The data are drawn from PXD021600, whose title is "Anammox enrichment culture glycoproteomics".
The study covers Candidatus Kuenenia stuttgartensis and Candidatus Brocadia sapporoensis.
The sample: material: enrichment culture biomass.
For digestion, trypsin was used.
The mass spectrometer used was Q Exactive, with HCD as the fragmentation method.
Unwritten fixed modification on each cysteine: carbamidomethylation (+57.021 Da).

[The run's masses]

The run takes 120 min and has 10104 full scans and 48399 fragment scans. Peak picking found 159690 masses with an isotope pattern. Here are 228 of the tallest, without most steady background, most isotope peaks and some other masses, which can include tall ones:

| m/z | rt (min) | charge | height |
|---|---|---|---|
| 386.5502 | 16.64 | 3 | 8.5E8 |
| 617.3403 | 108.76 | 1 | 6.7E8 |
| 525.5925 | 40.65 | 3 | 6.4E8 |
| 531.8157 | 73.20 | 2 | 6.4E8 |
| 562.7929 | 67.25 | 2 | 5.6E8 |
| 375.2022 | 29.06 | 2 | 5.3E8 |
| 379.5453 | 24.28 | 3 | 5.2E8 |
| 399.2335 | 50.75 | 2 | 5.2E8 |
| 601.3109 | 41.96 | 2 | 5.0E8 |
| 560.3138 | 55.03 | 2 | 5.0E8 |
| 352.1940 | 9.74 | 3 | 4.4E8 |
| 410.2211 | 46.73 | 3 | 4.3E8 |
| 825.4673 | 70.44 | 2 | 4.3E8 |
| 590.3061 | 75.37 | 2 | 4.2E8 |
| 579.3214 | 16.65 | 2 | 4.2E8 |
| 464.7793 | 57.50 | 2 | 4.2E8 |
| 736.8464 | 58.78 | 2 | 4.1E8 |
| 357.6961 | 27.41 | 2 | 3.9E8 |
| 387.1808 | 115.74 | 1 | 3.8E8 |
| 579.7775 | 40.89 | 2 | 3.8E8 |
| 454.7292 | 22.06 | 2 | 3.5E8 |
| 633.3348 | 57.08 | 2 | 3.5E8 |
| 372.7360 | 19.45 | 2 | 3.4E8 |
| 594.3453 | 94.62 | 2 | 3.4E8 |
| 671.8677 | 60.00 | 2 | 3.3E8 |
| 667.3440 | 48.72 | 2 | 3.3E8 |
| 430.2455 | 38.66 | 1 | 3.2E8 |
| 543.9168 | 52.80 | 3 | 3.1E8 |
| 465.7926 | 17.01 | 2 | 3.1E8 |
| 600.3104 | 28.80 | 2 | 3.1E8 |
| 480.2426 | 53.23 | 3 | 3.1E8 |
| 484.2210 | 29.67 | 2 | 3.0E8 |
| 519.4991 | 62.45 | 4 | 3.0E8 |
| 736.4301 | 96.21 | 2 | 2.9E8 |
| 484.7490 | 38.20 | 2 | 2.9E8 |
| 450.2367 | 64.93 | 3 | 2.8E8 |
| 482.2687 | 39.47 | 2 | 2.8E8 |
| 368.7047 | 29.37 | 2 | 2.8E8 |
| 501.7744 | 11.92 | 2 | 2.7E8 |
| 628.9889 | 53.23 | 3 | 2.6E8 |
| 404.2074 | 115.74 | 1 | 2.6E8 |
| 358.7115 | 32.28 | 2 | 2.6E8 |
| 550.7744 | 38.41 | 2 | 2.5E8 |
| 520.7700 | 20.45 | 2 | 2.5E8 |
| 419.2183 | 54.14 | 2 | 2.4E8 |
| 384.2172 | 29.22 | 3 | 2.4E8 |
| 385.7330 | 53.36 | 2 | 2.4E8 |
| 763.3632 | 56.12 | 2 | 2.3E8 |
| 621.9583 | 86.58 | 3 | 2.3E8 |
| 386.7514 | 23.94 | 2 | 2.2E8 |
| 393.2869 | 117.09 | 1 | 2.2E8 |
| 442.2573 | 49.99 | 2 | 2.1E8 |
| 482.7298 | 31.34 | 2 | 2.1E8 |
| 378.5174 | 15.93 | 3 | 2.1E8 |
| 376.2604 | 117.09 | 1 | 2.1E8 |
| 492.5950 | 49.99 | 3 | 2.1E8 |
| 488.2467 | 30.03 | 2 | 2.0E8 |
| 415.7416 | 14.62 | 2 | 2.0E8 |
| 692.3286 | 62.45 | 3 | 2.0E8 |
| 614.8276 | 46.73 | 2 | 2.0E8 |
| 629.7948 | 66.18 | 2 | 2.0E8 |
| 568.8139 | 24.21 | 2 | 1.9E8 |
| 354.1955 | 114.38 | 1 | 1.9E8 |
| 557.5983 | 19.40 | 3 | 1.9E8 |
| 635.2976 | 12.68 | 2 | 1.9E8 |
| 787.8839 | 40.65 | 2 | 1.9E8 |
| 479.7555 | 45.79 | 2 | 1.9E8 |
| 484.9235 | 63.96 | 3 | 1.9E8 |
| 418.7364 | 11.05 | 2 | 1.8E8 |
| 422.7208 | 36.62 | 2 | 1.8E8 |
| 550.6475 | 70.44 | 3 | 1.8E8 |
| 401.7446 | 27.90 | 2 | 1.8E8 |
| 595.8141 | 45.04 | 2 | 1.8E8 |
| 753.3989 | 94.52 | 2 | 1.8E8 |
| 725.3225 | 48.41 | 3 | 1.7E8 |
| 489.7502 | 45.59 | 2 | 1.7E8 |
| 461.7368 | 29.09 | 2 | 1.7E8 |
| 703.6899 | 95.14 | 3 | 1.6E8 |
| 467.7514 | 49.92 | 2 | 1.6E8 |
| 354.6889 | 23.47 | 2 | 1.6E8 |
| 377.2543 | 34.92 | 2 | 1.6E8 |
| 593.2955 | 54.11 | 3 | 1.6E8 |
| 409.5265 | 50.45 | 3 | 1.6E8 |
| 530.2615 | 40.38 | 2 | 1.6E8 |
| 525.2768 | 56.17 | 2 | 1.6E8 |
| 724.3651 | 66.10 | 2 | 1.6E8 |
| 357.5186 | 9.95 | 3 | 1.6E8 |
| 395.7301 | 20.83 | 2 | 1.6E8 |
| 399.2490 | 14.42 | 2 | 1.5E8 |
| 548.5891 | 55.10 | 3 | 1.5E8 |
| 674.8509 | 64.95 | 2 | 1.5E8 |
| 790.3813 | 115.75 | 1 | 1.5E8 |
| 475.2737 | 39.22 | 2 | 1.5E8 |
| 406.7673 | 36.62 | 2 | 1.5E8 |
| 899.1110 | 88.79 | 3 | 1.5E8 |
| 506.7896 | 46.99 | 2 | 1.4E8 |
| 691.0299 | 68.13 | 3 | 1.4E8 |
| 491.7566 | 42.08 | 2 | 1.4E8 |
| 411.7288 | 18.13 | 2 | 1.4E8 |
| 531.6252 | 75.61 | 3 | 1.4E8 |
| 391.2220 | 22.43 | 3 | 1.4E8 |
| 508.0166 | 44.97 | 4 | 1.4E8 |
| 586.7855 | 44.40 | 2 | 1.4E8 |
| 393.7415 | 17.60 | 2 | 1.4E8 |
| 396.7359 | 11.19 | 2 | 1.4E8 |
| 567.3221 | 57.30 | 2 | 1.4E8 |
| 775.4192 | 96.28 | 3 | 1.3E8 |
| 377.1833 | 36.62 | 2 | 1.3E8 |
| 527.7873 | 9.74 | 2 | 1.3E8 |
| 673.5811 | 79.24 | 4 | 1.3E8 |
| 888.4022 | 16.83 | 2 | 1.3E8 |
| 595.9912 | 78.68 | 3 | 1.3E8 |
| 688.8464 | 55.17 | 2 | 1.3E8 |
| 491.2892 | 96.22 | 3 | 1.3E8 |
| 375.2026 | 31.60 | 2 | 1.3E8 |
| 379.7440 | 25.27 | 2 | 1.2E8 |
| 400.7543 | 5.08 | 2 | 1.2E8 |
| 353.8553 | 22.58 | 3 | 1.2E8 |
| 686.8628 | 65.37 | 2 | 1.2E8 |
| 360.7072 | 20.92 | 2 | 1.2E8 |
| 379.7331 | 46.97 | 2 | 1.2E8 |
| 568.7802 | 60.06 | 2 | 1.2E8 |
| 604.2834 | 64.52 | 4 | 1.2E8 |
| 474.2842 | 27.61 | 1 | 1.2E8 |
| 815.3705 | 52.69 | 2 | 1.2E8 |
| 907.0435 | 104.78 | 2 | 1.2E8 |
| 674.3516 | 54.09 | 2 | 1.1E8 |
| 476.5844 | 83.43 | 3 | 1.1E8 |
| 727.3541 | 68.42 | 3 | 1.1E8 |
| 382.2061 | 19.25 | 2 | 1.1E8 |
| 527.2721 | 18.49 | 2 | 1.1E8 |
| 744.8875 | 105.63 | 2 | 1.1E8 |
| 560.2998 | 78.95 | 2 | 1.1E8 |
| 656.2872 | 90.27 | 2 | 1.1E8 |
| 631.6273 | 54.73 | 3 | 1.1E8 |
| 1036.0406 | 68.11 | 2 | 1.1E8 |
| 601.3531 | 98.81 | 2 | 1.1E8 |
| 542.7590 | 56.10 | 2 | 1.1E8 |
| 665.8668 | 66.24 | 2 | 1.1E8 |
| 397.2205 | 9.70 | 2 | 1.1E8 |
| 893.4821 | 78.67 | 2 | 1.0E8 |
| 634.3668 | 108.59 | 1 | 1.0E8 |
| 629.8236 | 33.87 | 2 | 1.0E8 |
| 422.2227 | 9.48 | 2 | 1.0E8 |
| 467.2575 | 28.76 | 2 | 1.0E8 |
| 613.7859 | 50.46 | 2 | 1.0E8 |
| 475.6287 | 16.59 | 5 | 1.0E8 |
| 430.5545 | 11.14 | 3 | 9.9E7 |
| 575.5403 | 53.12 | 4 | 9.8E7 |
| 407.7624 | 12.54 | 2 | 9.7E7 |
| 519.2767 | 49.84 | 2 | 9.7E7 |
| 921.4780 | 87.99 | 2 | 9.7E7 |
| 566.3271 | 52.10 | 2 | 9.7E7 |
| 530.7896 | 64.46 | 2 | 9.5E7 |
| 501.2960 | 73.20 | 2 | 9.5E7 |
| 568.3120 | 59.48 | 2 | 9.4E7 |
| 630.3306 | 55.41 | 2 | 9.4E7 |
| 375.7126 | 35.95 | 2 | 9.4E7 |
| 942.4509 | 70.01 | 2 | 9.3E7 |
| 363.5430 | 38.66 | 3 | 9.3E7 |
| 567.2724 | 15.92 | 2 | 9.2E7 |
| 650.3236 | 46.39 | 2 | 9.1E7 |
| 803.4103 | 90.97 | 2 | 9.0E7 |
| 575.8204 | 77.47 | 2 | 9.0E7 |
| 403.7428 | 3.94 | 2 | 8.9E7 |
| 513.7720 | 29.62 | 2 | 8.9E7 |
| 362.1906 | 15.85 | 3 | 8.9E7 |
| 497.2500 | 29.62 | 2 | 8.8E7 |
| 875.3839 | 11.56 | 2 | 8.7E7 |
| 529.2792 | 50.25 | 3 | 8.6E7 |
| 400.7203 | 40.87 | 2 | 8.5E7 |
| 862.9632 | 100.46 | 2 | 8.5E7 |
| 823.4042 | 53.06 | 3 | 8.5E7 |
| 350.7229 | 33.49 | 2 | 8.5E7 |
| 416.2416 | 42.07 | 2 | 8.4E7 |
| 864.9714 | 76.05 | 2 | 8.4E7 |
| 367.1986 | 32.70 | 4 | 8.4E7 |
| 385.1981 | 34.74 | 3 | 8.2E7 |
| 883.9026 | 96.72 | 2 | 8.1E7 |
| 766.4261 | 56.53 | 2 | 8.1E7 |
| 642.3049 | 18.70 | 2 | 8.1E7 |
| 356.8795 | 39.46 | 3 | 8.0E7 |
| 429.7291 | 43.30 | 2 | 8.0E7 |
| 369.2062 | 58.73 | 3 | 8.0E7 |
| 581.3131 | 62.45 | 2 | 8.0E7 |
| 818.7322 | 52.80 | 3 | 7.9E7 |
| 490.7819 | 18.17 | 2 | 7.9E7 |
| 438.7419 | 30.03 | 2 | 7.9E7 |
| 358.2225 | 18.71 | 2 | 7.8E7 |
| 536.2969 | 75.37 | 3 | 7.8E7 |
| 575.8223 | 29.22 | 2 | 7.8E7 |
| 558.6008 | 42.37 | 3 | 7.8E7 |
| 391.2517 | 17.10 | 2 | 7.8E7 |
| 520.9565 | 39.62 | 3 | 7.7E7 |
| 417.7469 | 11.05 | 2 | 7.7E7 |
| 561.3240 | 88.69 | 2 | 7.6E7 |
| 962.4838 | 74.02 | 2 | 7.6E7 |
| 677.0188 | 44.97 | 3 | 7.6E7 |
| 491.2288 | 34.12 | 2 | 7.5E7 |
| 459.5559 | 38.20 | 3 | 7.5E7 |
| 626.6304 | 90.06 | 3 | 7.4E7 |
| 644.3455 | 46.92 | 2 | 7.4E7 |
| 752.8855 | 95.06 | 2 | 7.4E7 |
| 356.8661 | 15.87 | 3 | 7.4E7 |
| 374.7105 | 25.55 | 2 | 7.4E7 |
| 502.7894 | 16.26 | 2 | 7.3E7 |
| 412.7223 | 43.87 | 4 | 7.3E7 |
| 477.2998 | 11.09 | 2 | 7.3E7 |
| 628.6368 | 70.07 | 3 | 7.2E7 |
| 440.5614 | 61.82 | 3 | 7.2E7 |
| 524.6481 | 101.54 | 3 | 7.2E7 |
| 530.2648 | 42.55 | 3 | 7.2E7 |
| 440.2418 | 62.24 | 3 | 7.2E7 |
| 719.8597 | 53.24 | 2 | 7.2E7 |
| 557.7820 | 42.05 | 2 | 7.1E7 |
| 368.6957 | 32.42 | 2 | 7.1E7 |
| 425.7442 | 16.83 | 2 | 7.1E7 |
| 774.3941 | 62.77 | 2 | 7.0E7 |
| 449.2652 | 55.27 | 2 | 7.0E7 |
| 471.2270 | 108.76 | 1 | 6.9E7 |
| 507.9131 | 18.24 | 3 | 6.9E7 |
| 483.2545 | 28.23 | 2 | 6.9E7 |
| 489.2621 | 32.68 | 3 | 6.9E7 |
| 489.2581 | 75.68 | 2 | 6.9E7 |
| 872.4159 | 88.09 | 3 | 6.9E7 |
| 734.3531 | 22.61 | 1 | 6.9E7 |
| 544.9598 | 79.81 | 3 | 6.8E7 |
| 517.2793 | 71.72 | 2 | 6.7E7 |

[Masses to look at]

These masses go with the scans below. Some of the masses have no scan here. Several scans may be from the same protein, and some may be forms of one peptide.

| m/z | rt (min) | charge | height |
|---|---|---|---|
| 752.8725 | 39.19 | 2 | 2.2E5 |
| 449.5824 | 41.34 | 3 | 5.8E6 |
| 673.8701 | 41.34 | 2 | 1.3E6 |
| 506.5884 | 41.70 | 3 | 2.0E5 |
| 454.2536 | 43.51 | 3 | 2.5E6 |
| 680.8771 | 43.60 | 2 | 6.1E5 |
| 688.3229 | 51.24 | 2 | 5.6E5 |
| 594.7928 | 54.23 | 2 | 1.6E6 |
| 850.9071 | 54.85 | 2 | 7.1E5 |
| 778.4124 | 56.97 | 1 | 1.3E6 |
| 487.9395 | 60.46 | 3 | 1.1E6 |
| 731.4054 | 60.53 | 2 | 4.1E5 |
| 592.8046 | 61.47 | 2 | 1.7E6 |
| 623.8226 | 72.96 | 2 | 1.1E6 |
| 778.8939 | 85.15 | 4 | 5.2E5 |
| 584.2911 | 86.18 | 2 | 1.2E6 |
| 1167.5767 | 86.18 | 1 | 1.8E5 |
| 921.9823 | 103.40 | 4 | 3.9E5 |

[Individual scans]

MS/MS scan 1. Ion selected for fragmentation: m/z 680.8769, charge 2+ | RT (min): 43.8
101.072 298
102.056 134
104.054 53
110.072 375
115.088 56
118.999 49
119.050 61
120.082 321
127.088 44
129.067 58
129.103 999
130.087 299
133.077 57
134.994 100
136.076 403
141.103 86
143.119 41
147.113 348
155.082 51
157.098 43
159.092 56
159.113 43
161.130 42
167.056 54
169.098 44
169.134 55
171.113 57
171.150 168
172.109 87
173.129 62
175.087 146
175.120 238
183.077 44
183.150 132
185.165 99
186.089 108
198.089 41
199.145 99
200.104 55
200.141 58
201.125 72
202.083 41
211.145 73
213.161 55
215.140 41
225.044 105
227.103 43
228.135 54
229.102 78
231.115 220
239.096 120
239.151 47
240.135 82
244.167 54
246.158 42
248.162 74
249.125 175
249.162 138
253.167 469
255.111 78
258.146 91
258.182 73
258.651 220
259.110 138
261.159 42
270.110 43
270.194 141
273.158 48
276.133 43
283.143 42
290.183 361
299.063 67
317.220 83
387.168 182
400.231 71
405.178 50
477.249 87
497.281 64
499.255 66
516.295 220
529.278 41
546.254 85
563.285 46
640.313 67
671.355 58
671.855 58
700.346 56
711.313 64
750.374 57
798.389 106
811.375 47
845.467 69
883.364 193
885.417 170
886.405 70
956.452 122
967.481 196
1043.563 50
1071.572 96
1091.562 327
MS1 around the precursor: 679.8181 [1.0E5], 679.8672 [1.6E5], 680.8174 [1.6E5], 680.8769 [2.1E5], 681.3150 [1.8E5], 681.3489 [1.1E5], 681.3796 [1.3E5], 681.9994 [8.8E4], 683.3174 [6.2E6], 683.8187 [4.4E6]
Marked peaks: 290.183 (y2 +TR[Methyl]); 750.374 (y6); 1091.562 (y9 +PMI); 270.194 (b2 +IR); 845.467 (b7); 1071.572 (b9 +PE); 172.109 (y1-NH3); 273.158 (y2-NH3); 499.255 (y4-NH3); 253.167 (b2-NH3); 102.056 (E immonium); 104.054 (M immonium); 136.076 (Y immonium)
Potential peptides:
1) IRPMIYAPETR[Methyl] [0.35]
2) anything else [0.65]

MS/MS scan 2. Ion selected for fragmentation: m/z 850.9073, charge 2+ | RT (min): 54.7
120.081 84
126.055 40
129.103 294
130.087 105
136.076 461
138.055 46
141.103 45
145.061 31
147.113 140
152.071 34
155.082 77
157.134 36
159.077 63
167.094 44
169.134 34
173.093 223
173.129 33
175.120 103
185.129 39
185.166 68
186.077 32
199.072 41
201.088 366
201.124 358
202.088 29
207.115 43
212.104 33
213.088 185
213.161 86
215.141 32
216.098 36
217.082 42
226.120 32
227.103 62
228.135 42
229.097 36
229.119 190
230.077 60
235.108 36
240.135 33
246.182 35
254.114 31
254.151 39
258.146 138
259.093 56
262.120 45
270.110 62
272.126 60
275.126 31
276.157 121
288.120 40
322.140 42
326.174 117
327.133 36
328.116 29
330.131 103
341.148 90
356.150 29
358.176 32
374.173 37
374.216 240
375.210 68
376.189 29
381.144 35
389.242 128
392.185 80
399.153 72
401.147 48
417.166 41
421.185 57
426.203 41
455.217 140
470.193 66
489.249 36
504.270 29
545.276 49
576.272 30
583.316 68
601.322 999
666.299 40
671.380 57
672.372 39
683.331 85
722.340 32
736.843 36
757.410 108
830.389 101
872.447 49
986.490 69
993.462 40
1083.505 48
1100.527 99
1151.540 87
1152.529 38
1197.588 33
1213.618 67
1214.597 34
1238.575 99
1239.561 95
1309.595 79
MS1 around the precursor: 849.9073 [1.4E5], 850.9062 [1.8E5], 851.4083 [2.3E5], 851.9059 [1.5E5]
Marked peaks: 147.113 (y1 +K); 276.157 (y2 +E); 389.242 (y3 +I); 504.270 (y4 +D); 601.322 (y5 +P); 757.410 (y7 +GV); 872.447 (y8 +D); 986.490 (y9 +N); 1100.527 (y10 +N); 1213.618 (y11 +L); 201.088 (b2 +AE); 330.131 (b3 +E); 417.166 (b4 +S); 129.103 (y1-H2O); 130.087 (y1-NH3); 258.146 (y2-H2O); 583.316 (y5-H2O); 1083.505 (y10-NH3); 399.153 (b4-H2O); 470.193 (b5-H2O); 173.093 (a2); 254.151 (GVP internal); 270.110 (ESA-H2O internal); 272.126 (DGV internal); 288.120 (ESA internal); 326.174 (PDI internal); 401.147 (NNDG internal); 455.217 (PDIE internal)
Potential peptides:
1) AEESALNNDGVPDIEK [0.99]

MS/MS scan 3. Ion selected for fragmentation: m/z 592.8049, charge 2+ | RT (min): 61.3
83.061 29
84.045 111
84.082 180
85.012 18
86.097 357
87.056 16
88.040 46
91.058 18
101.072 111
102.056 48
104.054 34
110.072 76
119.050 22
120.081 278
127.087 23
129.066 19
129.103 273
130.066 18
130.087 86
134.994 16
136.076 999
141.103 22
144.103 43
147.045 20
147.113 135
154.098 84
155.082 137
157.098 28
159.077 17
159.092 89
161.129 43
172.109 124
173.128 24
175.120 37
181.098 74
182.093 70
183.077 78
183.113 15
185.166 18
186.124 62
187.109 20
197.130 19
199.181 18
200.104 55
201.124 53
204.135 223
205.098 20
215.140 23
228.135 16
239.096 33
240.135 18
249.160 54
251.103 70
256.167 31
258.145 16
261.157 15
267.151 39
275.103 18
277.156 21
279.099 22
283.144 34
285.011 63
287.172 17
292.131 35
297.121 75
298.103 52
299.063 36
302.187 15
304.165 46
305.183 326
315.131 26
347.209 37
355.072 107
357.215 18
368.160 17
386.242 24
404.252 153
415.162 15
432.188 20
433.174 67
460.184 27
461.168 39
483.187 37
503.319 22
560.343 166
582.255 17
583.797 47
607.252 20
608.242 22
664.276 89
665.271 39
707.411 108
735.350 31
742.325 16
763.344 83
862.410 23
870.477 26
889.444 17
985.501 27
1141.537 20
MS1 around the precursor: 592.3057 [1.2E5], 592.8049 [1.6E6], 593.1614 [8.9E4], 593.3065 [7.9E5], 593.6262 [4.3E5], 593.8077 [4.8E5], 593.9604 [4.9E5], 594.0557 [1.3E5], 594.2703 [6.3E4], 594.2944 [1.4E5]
Marked peaks: 147.113 (y1 +K); 204.135 (y2 +G); 305.183 (y3 +T); 404.252 (y4 +V); 503.319 (y5 +V); 560.343 (y6 +G); 707.411 (y7 +F); 870.477 (y8 +Y); 985.501 (y9 +D); 200.104 (b2 +QA); 315.131 (b3 +D); 129.103 (y1-H2O); 130.087 (y1-NH3); 186.124 (y2-H2O); 187.109 (y2-NH3); 287.172 (y3-H2O); 386.242 (y4-H2O); 182.093 (b2-H2O); 183.077 (b2-NH3); 297.121 (b3-H2O); 298.103 (b3-NH3); 460.184 (b4-H2O); 461.168 (b4-NH3); 607.252 (b5-H2O); 608.242 (b5-NH3); 664.276 (b6-H2O); 763.344 (b7-H2O); 862.410 (b8-H2O); 101.072 (a1); 172.109 (a2); 583.797 (p-H2O++); 157.098 (GV internal); 159.077 (TG internal); 173.128 (VT-CO internal); 183.113 (VT-H2O internal); 201.124 (VT internal); 205.098 (FG internal); 240.135 (VTG-H2O internal); 251.103 (DY-CO internal); 256.167 (GVV internal); 258.145 (VTG internal); 279.099 (DY internal); 304.165 (FGV internal); 357.215 (GVVT internal); 368.160 (YFG internal); 483.187 (DYFG internal); 84.045 (Q-NH3 immonium); 84.082 (K-NH3 immonium); 88.040 (D immonium); 120.081 (F immonium); 136.076 (Y immonium)
Potential peptides:
1) QADYFGVVTGK [0.99]

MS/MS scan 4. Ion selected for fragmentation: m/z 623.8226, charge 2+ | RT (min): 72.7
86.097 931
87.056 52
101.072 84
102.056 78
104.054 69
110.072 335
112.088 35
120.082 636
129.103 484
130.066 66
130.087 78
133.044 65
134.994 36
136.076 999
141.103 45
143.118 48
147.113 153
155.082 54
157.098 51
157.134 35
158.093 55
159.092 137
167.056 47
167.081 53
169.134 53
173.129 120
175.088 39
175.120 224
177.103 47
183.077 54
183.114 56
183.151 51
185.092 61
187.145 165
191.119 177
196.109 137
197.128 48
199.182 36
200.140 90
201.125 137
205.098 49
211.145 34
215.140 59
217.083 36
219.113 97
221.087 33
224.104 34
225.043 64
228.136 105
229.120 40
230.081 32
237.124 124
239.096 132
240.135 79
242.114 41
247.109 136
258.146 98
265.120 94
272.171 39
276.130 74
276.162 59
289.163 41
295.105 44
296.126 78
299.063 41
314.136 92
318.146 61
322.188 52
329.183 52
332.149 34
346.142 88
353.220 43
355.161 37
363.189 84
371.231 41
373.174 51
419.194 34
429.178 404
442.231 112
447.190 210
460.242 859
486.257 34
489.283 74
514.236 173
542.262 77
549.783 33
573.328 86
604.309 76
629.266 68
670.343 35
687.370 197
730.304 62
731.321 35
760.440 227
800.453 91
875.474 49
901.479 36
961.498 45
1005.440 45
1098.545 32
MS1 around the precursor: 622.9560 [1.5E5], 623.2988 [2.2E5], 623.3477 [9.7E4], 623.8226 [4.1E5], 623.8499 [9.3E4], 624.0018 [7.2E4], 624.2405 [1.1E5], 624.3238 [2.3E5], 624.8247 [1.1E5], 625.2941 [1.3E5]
Marked peaks: 147.113 (y1 +K); 363.189 (y3 +SE); 460.242 (y4 +P); 573.328 (y5 +I); 687.370 (y6 +N); 800.453 (y7 +I); 183.077 (b2 +[Gln->pyro-Glu]-QA); 346.142 (b3 +Y); 447.190 (b4 +T); 129.103 (y1-H2O); 130.087 (y1-NH3); 258.146 (y2-H2O); 442.231 (y4-H2O); 670.343 (y6-NH3); 429.178 (b4-H2O); 542.262 (b5-H2O); 155.082 (a2); 318.146 (a3); 419.194 (a4); 157.098 (PS-CO internal); 167.081 (PS-H2O internal); 183.151 (IP-CO internal); 185.092 (PS internal); 187.145 (TI-CO internal); 197.128 (TI-H2O internal); 200.140 (IN-CO internal); 211.145 (IP internal); 215.140 (TI internal); 217.083 (SE internal); 228.136 (IN internal); 237.124 (YT-CO internal); 247.109 (YT-H2O internal); 265.120 (YT internal); 296.126 (PSE-H2O internal); 314.136 (PSE internal); 329.183 (TIN internal); 86.097 (L/I immonium); 87.056 (N immonium); 101.072 (Q immonium); 102.056 (E immonium); 136.076 (Y immonium)
Potential peptides:
1) [Gln->pyro-Glu]-QAYTINIPSEK [0.99]

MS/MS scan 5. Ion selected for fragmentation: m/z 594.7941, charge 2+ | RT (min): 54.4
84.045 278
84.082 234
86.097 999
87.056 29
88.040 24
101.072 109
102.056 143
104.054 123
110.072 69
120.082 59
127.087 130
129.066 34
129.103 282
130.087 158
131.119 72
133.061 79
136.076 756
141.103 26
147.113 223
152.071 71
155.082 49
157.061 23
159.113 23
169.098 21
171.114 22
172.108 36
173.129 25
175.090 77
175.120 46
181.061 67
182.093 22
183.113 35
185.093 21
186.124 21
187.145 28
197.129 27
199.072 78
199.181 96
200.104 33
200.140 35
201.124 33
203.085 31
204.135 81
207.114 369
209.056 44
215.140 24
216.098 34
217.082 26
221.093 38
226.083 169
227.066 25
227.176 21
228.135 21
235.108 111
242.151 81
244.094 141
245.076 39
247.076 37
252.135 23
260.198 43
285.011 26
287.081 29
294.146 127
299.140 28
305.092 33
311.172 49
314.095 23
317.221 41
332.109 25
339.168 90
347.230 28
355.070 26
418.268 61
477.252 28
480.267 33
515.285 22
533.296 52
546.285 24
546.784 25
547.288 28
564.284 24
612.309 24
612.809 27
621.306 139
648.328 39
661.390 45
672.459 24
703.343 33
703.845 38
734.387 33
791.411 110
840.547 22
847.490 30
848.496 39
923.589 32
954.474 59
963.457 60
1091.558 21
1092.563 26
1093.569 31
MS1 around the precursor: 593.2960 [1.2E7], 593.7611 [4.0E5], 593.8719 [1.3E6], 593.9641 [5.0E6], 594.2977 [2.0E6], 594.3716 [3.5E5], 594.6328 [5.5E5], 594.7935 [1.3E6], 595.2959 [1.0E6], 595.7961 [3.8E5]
Marked peaks: 147.113 (y1 +K); 204.135 (y2 +G); 317.221 (y3 +L); 477.252 (y4 +C); 564.284 (y5 +S); 621.306 (y6 +G); 734.387 (y7 +I); 791.411 (y8 +G); 954.474 (y9 +Y); 235.108 (b2 +AY); 129.103 (y1-H2O); 130.087 (y1-NH3); 186.124 (y2-H2O); 207.114 (a2); 171.114 (GI internal); 221.093 (YG internal); 228.135 (GIG internal); 287.081 (GSC-H2O internal); 305.092 (GSC internal); 84.082 (K-NH3 immonium); 86.097 (L/I immonium); 136.076 (Y immonium)
Potential peptides:
1) AYYGIGSCLGK [0.99]
Probable co-eluting peptide: ENLQAMDESVKDASLK (3+), giving 244.094 (b2); 260.198 (y2); 347.230 (y3); 418.268 (y4); 533.296 (y5); 661.390 (y6); 847.490 (y8); 1091.558 (y10)

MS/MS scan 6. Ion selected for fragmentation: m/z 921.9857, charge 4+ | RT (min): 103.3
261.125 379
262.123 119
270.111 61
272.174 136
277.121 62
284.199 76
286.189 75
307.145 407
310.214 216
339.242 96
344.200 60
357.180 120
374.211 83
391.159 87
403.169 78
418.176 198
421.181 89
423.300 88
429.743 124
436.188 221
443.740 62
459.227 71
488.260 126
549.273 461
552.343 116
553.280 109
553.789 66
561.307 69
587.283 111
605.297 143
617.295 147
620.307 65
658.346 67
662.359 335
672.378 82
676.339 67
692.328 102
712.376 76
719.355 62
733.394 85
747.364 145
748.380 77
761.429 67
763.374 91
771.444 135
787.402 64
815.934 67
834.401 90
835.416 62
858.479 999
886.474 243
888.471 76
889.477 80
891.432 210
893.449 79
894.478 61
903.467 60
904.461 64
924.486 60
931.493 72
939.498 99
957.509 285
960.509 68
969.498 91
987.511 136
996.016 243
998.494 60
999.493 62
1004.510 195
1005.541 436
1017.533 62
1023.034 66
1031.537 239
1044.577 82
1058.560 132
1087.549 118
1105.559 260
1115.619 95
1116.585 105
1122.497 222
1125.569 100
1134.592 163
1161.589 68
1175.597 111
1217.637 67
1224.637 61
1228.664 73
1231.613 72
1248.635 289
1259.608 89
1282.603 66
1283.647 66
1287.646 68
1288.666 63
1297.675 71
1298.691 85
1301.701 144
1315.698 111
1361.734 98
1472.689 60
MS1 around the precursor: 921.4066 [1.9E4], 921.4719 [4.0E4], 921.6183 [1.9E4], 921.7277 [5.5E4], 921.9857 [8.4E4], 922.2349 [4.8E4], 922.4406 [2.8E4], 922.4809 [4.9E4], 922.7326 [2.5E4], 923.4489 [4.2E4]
Marked peaks: 307.145 (y2 +CK); 436.188 (y3 +E); 549.273 (y4 +L); 662.359 (y5 +I); 761.429 (y6 +V); 858.479 (y7 +P); 429.743 (y7++); 1005.541 (y8 +F); 1134.592 (y9 +E); 1248.635 (y10 +N); 1361.734 (y11 +I); 904.461 (y15++); 931.493 (y24+++); 605.297 (b5); 692.328 (b6 +S); 763.374 (b7 +A); 834.401 (b8 +A); 891.432 (b9 +G); 1004.510 (b10 +L); 1105.559 (b11 +T); 553.280 (b11++); 1315.698 (b13 +PI); 658.346 (b13++); 996.016 (b19++); 1031.537 (b20++ +A); 1161.589 (b22++ +PY); 893.449 (b25+++ +INE); 418.176 (y3-H2O); 1116.585 (y9-H2O); 1231.613 (y10-NH3); 1175.597 (y20-H2O++); 587.283 (b5-H2O); 1087.549 (b11-H2O); 1297.675 (b13-H2O); 987.511 (b19-NH3++); 1023.034 (b20-NH3++); 261.125 (PY internal); 277.121 (EF internal); 310.214 (PVI internal); 339.242 (PIK internal); 344.200 (FPV internal); 357.180 (INE internal); 374.211 (PYI internal); 403.169 (LEC internal); 423.300 (PVIL internal); 552.343 (PVILE internal); 617.295 (PYINE internal); 672.378 (PIKGEF internal); 712.376 (PVILEC internal)
Potential peptides:
1) DVDKFSAAGLTPIKGEFVDAPYINEFPVILECK selected as M+2 [0.90]

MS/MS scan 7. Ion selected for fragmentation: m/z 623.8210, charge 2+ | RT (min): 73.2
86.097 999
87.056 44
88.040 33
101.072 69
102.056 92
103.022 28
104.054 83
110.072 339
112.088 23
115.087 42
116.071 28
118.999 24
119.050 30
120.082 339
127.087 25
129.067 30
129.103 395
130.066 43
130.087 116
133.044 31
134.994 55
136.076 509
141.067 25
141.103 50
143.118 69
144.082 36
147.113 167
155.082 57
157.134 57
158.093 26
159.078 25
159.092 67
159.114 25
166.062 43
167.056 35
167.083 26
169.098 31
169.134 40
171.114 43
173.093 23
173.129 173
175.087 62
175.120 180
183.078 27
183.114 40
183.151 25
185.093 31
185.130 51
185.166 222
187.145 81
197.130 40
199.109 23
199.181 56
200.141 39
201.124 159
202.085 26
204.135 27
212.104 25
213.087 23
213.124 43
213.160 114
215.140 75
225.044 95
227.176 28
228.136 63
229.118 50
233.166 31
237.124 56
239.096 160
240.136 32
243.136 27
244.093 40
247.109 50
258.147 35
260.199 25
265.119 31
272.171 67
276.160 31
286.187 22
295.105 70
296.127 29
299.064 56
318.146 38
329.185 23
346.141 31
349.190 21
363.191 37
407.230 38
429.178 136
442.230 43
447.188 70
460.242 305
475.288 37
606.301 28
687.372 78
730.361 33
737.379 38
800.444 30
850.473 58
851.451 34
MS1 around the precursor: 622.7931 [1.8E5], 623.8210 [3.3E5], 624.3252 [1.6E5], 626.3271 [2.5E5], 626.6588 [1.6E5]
Same precursor as scan 4 and at about the same time. Shared peaks include that scan's b2, b3, b4, y1, y3, y4, y6 and y7.
Marked peaks: 147.113 (y1 +K); 276.160 (y2 +E); 363.191 (y3 +S); 460.242 (y4 +P); 687.372 (y6 +NI); 800.444 (y7 +I); 183.078 (b2 +[Gln->pyro-Glu]-QA); 346.141 (b3 +Y); 447.188 (b4 +T); 129.103 (y1-H2O); 130.087 (y1-NH3); 258.147 (y2-H2O); 442.230 (y4-H2O); 429.178 (b4-H2O); 155.082 (a2); 318.146 (a3); 329.185 (TIN internal); 86.097 (L/I immonium); 87.056 (N immonium); 101.072 (Q immonium); 102.056 (E immonium); 136.076 (Y immonium)
Potential peptides:
1) [Gln->pyro-Glu]-QAYTINIPSEK [0.99]

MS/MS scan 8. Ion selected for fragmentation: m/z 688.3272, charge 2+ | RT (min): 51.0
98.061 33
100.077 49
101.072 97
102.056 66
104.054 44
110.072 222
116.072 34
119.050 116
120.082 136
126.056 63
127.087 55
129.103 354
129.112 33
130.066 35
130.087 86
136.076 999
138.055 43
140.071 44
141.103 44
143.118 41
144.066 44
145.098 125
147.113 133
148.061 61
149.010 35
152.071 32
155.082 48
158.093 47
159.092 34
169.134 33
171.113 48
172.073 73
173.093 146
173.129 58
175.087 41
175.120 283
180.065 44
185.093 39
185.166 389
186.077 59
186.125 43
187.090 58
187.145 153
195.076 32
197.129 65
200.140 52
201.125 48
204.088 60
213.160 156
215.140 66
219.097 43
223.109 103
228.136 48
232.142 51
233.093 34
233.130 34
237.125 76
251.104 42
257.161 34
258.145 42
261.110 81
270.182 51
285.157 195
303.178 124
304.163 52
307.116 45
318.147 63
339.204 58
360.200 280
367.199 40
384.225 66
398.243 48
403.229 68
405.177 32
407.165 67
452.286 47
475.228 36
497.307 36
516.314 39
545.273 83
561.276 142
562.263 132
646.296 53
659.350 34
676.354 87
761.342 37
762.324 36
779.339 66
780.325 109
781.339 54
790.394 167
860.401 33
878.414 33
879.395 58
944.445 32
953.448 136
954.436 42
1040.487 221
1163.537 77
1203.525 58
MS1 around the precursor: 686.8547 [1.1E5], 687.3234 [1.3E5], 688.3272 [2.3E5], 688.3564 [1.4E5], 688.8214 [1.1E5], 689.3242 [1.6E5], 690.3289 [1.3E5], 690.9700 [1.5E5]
Marked peaks: 175.120 (y1 +R); 304.163 (y2 +E); 403.229 (y3 +V); 516.314 (y4 +I); 676.354 (y5 +C); 790.394 (y6 +N); 953.448 (y7 +Y); 1040.487 (y8 +S); 1203.525 (y9 +Y); 173.093 (b2 +AT); 158.093 (y1-NH3); 155.082 (b2-H2O); 318.147 (b3-H2O); 405.177 (b4-H2O); 145.098 (a2); 102.056 (E immonium); 136.076 (Y immonium)
Potential peptides:
1) ATYSYNCIVER [0.90]

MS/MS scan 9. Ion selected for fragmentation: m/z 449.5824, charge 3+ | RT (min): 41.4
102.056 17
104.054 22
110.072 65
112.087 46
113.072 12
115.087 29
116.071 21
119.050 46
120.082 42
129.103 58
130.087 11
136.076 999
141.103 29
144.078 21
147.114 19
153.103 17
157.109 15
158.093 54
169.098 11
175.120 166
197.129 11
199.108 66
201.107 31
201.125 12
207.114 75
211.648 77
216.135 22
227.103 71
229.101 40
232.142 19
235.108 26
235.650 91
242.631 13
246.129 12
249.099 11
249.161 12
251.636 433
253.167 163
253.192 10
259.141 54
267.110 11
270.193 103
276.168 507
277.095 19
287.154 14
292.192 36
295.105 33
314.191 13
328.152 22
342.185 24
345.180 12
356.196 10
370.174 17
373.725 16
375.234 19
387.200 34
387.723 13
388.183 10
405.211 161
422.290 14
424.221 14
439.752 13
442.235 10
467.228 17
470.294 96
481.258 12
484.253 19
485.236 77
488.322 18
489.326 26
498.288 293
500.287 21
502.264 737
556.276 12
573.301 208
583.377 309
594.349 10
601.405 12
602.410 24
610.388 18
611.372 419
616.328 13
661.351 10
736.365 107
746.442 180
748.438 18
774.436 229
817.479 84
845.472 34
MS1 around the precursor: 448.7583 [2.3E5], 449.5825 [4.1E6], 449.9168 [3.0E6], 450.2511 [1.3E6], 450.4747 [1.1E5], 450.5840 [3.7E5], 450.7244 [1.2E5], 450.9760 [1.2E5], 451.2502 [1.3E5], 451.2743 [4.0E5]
Marked peaks: 175.120 (y1 +R); 276.168 (y2 +T); 405.211 (y3 +E); 502.264 (y4 +P); 251.636 (y4++); 573.301 (y5 +A); 287.154 (y5++); 736.365 (y6 +Y); 270.193 (b2 +IR); 498.288 (b4 +PM); 611.372 (b5 +I); 774.436 (b6 +Y); 387.723 (b6++); 845.472 (b7 +A); 157.109 (y1-H2O); 158.093 (y1-NH3); 259.141 (y2-NH3); 387.200 (y3-H2O); 388.183 (y3-NH3); 484.253 (y4-H2O); 485.236 (y4-NH3); 242.631 (y4-H2O++); 556.276 (y5-NH3); 253.167 (b2-NH3); 481.258 (b4-NH3); 594.349 (b5-NH3); 470.294 (a4); 583.377 (a5); 746.442 (a6); 817.479 (a7); 141.103 (AP-CO internal); 169.098 (AP internal); 199.108 (PE-CO internal); 201.107 (PM-CO internal); 207.114 (YA-CO internal); 227.103 (PE internal); 229.101 (PM internal); 235.108 (YA internal); 328.152 (PET internal); 342.185 (PMI internal); 102.056 (E immonium); 104.054 (M immonium); 112.087 (R-NH3 immonium); 136.076 (Y immonium)
Potential peptides:
1) IRPMIYAPETR [0.99]

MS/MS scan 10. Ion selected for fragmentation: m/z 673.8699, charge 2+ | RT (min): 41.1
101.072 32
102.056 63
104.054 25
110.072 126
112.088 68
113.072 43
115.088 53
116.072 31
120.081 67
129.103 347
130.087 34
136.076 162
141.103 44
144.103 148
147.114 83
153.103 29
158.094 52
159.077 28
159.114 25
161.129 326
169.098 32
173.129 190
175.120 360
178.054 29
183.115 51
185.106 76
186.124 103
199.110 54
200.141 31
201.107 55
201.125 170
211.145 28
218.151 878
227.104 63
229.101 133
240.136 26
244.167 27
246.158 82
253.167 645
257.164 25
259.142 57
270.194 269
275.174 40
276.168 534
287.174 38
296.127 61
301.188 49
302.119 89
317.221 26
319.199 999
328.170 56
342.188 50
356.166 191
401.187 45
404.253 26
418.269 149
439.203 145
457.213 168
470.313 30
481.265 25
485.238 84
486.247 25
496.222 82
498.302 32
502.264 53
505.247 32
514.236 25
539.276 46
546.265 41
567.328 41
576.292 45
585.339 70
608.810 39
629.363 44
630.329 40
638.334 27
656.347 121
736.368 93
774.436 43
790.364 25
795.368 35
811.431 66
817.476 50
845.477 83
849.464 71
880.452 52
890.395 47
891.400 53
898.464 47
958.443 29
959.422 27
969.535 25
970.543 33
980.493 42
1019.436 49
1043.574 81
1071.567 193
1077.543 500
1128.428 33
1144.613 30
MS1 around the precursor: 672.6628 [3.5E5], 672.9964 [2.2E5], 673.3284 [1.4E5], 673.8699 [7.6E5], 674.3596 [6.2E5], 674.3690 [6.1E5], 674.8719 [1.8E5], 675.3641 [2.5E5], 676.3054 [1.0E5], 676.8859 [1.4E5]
The same neutral mass as scan 9, in a different charge state and at about the same time. Recurring here: scan 9's b2, b6, b7, y1, y2, y4 and y6.
Marked peaks: 175.120 (y1 +R); 276.168 (y2 +T); 502.264 (y4 +PE); 736.368 (y6 +YA); 980.493 (y8 +MI); 1077.543 (y9 +P); 539.276 (y9++); 270.194 (b2 +IR); 774.436 (b6); 845.477 (b7 +A); 1071.567 (b9 +PE); 158.094 (y1-NH3); 259.142 (y2-NH3); 485.238 (y4-NH3); 608.810 (y10-NH3++); 253.167 (b2-NH3); 481.265 (b4-NH3); 817.476 (a7); 1043.574 (a9); 342.188 (PMI internal); 505.247 (PMIY internal); 576.292 (PMIYA internal); 102.056 (E immonium); 104.054 (M immonium); 112.088 (R-NH3 immonium); 136.076 (Y immonium)
Potential peptides:
1) IRPMIYAPETR [0.99]

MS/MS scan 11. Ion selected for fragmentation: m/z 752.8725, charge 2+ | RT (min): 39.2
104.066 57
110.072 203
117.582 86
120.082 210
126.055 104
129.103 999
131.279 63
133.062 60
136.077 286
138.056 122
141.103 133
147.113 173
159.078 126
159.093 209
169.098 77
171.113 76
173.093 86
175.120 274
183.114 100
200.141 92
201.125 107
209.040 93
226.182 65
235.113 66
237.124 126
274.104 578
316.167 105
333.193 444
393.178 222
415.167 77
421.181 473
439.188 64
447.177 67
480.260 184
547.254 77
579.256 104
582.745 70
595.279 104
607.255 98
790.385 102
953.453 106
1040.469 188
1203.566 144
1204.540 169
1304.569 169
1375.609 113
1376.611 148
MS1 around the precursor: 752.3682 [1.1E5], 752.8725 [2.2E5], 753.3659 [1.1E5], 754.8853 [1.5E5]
Marked peaks: 175.120 (y1 +R); 790.385 (y6); 953.453 (y7 +Y); 1040.469 (y8 +S); 1203.566 (y9 +Y); 1304.569 (y10 +T); 1375.609 (y11 +A); 200.141 (b2 +KA); 183.114 (b2-NH3); 136.077 (Y immonium); 1376.611 (y11 13C)
Potential peptides:
1) KATYSYNCIVER selected as M+1 [0.99]

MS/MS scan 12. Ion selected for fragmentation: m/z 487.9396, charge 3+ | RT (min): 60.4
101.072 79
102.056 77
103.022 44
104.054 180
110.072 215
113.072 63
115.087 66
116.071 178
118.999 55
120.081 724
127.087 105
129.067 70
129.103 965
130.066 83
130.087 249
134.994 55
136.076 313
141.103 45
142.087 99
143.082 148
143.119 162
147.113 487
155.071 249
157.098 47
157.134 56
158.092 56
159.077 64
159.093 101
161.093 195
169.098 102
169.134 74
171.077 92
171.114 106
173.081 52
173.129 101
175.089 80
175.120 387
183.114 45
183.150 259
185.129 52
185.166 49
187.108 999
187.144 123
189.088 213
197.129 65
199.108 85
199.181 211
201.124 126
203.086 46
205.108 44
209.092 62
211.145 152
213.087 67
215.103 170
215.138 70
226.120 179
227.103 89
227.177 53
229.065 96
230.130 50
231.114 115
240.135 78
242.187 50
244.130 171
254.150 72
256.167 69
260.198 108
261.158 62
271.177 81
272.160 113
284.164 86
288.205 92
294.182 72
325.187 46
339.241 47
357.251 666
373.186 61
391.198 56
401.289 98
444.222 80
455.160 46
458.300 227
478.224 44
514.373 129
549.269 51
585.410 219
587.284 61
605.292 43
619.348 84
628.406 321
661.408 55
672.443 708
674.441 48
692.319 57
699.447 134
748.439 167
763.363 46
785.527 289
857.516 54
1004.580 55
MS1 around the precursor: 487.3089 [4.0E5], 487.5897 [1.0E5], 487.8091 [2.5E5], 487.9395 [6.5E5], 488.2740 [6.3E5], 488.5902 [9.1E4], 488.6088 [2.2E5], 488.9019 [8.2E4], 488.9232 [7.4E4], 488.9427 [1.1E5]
Marked peaks: 147.113 (y1 +K); 260.198 (y2 +I); 357.251 (y3 +P); 458.300 (y4 +T); 628.406 (y6 +GL); 699.447 (y7 +A); 857.516 (y9 +SA); 1004.580 (y10 +F); 215.103 (b2 +DV); 605.292 (b5 +DKF); 763.363 (b7 +SA); 129.103 (y1-H2O); 130.087 (y1-NH3); 242.187 (y2-H2O); 339.241 (y3-H2O); 587.284 (b5-H2O); 187.108 (a2); 254.150 (GLT-H2O internal); 272.160 (GLT internal); 391.198 (DKF internal); 120.081 (F immonium)
Potential peptides:
1) DVDKFSAAGLTPIK [0.99]

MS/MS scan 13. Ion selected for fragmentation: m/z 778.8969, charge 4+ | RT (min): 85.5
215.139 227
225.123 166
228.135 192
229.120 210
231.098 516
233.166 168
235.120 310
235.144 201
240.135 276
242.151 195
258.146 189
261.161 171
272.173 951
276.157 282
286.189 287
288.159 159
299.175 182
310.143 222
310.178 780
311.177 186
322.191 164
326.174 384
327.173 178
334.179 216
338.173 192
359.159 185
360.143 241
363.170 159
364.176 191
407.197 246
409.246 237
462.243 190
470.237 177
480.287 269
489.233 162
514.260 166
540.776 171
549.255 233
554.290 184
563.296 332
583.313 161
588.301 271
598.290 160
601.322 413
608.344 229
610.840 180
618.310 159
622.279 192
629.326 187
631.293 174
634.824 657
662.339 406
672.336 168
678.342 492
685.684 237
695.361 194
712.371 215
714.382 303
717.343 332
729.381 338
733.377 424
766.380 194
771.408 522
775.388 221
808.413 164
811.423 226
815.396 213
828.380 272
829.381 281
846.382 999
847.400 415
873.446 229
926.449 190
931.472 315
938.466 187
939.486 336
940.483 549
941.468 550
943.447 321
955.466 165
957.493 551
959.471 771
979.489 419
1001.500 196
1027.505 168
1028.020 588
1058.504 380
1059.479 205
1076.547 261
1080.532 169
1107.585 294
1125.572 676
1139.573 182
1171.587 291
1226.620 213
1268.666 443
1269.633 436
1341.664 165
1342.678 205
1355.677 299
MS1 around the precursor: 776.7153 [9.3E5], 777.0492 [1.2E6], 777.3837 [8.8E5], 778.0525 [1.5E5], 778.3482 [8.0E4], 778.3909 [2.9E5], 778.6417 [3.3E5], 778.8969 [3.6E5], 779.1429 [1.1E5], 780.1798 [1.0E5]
Marked peaks: none made
Potential peptides: unassigned

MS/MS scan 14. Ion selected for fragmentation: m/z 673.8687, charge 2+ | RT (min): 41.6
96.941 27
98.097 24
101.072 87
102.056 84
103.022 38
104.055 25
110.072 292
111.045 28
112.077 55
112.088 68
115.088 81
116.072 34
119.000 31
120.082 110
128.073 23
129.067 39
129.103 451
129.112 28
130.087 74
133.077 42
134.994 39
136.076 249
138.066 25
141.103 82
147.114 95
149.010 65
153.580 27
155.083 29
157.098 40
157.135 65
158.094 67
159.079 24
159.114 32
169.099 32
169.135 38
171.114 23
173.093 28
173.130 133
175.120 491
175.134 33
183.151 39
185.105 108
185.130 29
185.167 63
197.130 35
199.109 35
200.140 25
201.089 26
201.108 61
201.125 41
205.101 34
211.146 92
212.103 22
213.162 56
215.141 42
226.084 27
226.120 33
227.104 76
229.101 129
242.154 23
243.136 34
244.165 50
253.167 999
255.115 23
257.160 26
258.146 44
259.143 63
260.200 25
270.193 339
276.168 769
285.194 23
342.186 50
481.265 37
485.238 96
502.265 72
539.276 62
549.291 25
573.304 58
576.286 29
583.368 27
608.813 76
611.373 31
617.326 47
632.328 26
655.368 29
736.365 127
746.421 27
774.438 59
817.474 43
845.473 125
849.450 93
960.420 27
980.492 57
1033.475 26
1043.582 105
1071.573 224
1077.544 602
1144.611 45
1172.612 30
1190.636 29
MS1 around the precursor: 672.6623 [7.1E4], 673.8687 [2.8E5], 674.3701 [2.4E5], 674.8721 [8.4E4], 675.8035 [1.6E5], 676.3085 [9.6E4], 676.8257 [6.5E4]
The same precursor as scan 10 and at about the same time. Shared peaks include that scan's b9, y1, y2, y4, y6, y8, y9 and y9++.
Marked peaks: 175.120 (y1 +R); 276.168 (y2 +T); 502.265 (y4 +PE); 573.304 (y5 +A); 736.365 (y6 +Y); 849.450 (y7 +I); 980.492 (y8 +M); 1077.544 (y9 +P); 539.276 (y9++); 617.326 (y10++ +R); 270.193 (b2 +IR); 611.373 (b5 +PMI); 774.438 (b6 +Y); 845.473 (b7 +A); 1071.573 (b9 +PE); 1172.612 (b10 +T); 158.094 (y1-NH3); 259.143 (y2-NH3); 485.238 (y4-NH3); 608.813 (y10-NH3++); 253.167 (b2-NH3); 481.265 (b4-NH3); 817.474 (a7); 1043.582 (a9); 141.103 (AP-CO internal); 169.099 (AP internal); 199.109 (PE-CO internal); 201.108 (PM-CO internal); 227.104 (PE internal); 229.101 (PM internal); 342.186 (PMI internal); 576.286 (PMIYA internal); 102.056 (E immonium); 104.055 (M immonium); 112.088 (R-NH3 immonium); 136.076 (Y immonium)
Potential peptides:
1) IRPMIYAPETR [0.99]

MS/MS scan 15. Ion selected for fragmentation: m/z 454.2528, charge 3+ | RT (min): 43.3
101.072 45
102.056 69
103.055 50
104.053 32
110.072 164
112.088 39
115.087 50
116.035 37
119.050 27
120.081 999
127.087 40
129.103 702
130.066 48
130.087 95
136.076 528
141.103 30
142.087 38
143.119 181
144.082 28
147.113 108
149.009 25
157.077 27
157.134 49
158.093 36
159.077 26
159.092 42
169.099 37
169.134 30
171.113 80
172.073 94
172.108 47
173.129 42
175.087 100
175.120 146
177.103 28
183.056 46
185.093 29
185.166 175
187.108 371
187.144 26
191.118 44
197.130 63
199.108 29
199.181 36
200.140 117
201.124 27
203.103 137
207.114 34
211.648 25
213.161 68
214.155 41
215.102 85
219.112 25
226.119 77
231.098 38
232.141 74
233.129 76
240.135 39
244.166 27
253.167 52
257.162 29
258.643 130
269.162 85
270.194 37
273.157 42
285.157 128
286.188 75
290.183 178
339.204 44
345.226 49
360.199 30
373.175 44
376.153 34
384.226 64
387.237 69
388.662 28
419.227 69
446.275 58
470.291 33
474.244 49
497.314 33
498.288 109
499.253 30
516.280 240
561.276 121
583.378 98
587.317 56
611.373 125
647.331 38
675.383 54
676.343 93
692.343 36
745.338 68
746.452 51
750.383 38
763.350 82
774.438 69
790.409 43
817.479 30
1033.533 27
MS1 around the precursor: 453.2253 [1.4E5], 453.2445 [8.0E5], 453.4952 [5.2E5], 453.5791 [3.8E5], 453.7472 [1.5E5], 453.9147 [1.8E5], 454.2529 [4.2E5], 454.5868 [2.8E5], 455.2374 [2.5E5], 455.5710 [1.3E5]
Marked peaks: 175.120 (y1 +R); 419.227 (y3 +E[Methyl]T); 516.280 (y4 +P); 258.643 (y4++); 587.317 (y5 +A); 750.383 (y6 +Y); 270.194 (b2 +IR); 498.288 (b4 +PM); 611.373 (b5 +I); 774.438 (b6 +Y); 158.093 (y1-NH3); 499.253 (y4-NH3); 285.157 (y5-H2O++); 253.167 (b2-NH3); 127.087 (b2-NH3++); 470.291 (a4); 583.378 (a5); 104.053 (M immonium); 112.088 (R-NH3 immonium); 136.076 (Y immonium)
Potential peptides:
1) IRPMIYAPE[Methyl]TR [0.20]
2) IRPMIYAPETR[Methyl] [0.20]
3) anything else [0.60]
Positional isomers that this scan does not fully resolve.

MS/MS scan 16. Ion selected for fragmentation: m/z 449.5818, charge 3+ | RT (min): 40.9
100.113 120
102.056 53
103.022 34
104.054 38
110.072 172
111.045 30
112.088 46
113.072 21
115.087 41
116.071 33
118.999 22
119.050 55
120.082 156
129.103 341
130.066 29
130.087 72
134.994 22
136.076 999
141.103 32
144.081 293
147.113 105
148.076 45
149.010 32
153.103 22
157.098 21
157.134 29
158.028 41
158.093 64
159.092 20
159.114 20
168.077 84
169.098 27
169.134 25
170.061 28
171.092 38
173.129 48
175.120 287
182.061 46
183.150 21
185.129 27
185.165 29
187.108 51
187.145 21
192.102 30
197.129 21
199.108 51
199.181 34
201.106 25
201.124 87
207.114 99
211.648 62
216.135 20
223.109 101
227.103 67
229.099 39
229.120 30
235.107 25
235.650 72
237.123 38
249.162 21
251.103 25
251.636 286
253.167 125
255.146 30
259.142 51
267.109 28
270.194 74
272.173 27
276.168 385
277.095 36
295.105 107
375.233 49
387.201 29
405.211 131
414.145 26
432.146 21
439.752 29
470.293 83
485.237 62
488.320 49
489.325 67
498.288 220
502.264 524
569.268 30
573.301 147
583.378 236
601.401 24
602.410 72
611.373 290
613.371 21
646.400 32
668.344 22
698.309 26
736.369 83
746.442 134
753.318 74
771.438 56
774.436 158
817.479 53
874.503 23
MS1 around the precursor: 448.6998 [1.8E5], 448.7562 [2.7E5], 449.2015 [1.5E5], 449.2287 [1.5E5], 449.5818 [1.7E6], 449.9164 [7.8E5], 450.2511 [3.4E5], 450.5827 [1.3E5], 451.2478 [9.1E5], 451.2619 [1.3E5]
The same neutral mass as scan 14, at another charge. Shared peaks include scan 14's b2, b5, b6, y1, y2, y4, y5 and y6.
Marked peaks: 175.120 (y1 +R); 276.168 (y2 +T); 405.211 (y3 +E); 502.264 (y4 +P); 251.636 (y4++); 573.301 (y5 +A); 736.369 (y6 +Y); 270.194 (b2 +IR); 498.288 (b4 +PM); 611.373 (b5 +I); 774.436 (b6 +Y); 158.093 (y1-NH3); 259.142 (y2-NH3); 387.201 (y3-H2O); 485.237 (y4-NH3); 253.167 (b2-NH3); 470.293 (a4); 583.378 (a5); 746.442 (a6); 141.103 (AP-CO internal); 169.098 (AP internal); 199.108 (PE-CO internal); 201.106 (PM-CO internal); 207.114 (YA-CO internal); 227.103 (PE internal); 229.099 (PM internal); 235.107 (YA internal); 102.056 (E immonium); 104.054 (M immonium); 112.088 (R-NH3 immonium); 136.076 (Y immonium)
Potential peptides:
1) IRPMIYAPETR [0.99]

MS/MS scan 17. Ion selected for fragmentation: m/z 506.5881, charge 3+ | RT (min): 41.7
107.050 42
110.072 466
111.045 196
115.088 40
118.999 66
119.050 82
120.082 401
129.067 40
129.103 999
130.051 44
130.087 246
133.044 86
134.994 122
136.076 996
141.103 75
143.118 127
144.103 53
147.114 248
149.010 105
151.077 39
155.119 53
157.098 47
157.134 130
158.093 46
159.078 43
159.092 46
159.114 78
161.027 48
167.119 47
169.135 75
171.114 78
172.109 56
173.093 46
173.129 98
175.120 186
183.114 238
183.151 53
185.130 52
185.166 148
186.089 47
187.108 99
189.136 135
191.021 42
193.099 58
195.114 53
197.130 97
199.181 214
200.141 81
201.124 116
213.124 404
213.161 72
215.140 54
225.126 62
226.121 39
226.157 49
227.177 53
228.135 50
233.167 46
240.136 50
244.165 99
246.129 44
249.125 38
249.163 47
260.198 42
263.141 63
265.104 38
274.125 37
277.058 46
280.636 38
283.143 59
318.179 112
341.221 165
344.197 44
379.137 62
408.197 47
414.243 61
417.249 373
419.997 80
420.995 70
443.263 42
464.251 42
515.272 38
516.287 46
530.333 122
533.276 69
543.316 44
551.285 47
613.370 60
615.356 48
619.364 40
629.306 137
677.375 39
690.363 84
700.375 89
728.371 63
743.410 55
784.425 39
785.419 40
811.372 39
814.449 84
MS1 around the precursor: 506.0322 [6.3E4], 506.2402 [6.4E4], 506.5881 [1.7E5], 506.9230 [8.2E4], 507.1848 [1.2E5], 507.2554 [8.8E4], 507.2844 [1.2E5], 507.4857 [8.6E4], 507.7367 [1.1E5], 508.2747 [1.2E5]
Marked peaks: 175.120 (y1 +R); 318.179 (y2 +E[Methyl]); 417.249 (y3 +V); 530.333 (y4 +I); 690.363 (y5 +C); 200.141 (b2 +KA); 464.251 (b4 +TY); 551.285 (b5 +S); 158.093 (y1-NH3); 151.077 (y2-NH3++); 183.114 (b2-NH3); 533.276 (b5-H2O); 811.372 (b7-NH3); 133.044 (C(cam) immonium); 136.076 (Y immonium)
Potential peptides:
1) KATYSYNCIVE[Methyl]R [0.65]
2) KATYSYNCIVER[Methyl] [0.20]
Positional isomers that this scan does not fully resolve.

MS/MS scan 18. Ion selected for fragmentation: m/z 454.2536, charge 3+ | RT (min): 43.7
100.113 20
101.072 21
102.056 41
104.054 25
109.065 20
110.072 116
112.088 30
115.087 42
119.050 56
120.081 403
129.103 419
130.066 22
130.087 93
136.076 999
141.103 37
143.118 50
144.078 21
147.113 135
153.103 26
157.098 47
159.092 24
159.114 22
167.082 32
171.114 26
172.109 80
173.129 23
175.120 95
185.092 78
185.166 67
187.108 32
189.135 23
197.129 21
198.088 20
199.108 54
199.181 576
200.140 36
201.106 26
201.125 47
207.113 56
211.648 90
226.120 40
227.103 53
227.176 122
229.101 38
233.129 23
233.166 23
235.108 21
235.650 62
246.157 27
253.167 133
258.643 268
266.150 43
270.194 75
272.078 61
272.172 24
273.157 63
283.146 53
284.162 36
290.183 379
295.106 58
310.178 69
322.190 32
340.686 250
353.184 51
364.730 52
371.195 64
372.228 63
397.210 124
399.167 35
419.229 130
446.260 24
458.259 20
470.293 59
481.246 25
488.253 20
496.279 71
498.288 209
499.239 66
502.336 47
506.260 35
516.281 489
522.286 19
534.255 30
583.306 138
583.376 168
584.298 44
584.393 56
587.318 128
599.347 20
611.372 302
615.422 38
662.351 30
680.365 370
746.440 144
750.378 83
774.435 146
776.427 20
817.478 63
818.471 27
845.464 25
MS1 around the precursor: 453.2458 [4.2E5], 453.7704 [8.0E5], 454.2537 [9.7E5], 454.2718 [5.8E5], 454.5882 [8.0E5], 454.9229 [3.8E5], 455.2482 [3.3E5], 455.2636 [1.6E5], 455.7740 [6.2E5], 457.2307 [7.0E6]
Compared with scan 9, the neutral mass is about 14.01 Da heavier. The peaks in common include that scan's b2, b4, b5 and b6. Moved by the same mass, divided by the ion's charge: that scan's y1 to 189.135, y2 to 290.183, y3 to 419.229, y4 to 516.281, y4++ to 258.643.
Marked peaks: 189.135 (y1 +R[Methyl]); 290.183 (y2 +T); 419.229 (y3 +E); 516.281 (y4 +P); 258.643 (y4++); 587.318 (y5 +A); 750.378 (y6 +Y); 270.194 (b2 +IR); 498.288 (b4 +PM); 611.372 (b5 +I); 774.435 (b6 +Y); 172.109 (y1-NH3); 272.172 (y2-H2O); 273.157 (y2-NH3); 253.167 (b2-NH3); 175.120 (b3-H2O++); 470.293 (a4); 583.376 (a5); 746.440 (a6); 102.056 (E immonium); 104.054 (M immonium); 112.088 (R-NH3 immonium); 136.076 (Y immonium)
Potential peptides:
1) IRPMIYAPETR[Methyl] [0.90]

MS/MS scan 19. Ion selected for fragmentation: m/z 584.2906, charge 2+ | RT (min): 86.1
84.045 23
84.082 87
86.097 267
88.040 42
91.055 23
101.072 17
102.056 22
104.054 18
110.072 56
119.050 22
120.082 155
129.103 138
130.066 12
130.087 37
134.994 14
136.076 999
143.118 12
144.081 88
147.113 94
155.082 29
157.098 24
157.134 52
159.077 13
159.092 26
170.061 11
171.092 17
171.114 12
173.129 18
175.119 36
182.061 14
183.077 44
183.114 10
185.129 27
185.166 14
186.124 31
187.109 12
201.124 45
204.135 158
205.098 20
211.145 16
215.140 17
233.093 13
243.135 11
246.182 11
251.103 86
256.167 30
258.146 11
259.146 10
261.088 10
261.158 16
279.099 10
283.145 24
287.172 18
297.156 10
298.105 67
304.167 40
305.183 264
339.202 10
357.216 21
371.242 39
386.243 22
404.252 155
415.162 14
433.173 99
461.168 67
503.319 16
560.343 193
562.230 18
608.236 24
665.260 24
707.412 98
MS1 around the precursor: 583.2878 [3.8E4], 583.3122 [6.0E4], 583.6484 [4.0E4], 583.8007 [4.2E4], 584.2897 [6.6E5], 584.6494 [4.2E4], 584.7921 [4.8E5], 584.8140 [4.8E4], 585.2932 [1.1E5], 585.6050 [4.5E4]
Relative to scan 3, this peptide measures about 17.03 Da lighter. The peaks in common include scan 3's y1, y2, y3, y4, y5, y6 and y7. Shifted by that mass: scan 3's b2 to 183.077, b3 to 298.105.
Marked peaks: 147.113 (y1 +K); 204.135 (y2 +G); 305.183 (y3 +T); 404.252 (y4 +V); 503.319 (y5 +V); 560.343 (y6 +G); 707.412 (y7 +F); 183.077 (b2 +[Gln->pyro-Glu]-QA); 298.105 (b3 +D); 461.168 (b4 +Y); 608.236 (b5 +F); 665.260 (b6 +G); 129.103 (y1-H2O); 130.087 (y1-NH3); 186.124 (y2-H2O); 187.109 (y2-NH3); 287.172 (y3-H2O); 386.243 (y4-H2O); 84.045 (a1); 155.082 (a2); 433.173 (a4); 157.098 (GV internal); 159.077 (TG internal); 173.129 (VT-CO internal); 183.114 (VT-H2O internal); 201.124 (VT internal); 205.098 (FG internal); 251.103 (DY-CO internal); 256.167 (GVV internal); 258.146 (VTG internal); 279.099 (DY internal); 304.167 (FGV internal); 357.216 (GVVT internal); 84.082 (K-NH3 immonium); 88.040 (D immonium); 101.072 (Q immonium); 120.082 (F immonium); 136.076 (Y immonium)
Potential peptides:
1) [Gln->pyro-Glu]-QADYFGVVTGK [0.99]

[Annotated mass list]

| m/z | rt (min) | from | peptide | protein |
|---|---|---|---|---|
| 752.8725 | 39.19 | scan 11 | KATYSYNCIVER selected as M+1 | flr |
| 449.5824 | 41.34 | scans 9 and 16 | IRPMIYAPETR | flr |
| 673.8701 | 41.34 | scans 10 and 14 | IRPMIYAPETR | flr |
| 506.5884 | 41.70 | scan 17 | KATYSYNCIVE[Methyl]R (site uncertain) | flr |
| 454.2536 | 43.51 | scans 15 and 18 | IRPMIYAPETR[Methyl] | flr |
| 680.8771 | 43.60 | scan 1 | IRPMIYAPETR[Methyl] (only a guess) | flr, if the peptide is right |
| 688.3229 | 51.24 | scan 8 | ATYSYNCIVER | flr |
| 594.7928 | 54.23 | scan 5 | AYYGIGSCLGK | flr |
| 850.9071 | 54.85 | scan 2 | AEESALNNDGVPDIEK | flr |
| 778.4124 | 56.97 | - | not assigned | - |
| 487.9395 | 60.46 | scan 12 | DVDKFSAAGLTPIK | flr |
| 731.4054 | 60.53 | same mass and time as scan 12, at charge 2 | DVDKFSAAGLTPIK | flr |
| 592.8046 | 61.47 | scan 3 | QADYFGVVTGK | flr |
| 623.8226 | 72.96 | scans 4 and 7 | [Gln->pyro-Glu]-QAYTINIPSEK | flr |
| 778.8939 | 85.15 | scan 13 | not assigned | - |
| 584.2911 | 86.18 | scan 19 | [Gln->pyro-Glu]-QADYFGVVTGK | flr |
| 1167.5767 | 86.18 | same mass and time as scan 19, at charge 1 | [Gln->pyro-Glu]-QADYFGVVTGK | flr |
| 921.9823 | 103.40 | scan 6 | DVDKFSAAGLTPIKGEFVDAPYINEFPVILECK selected as M+2 | flr |

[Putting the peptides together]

- Scans 2, 3, 4, 5, 6, 7, 8, 9, 10, 11, 12, 14, 16, 17, 18 and 19: 9 peptides of Flavoredoxin (flr, A0A2C9CK93, Kuenenia stuttgartiensis). These scans cover residues 52-74, 78-121 and 143-180 of its 188 residues. Scans 1 and 15 may belong here too.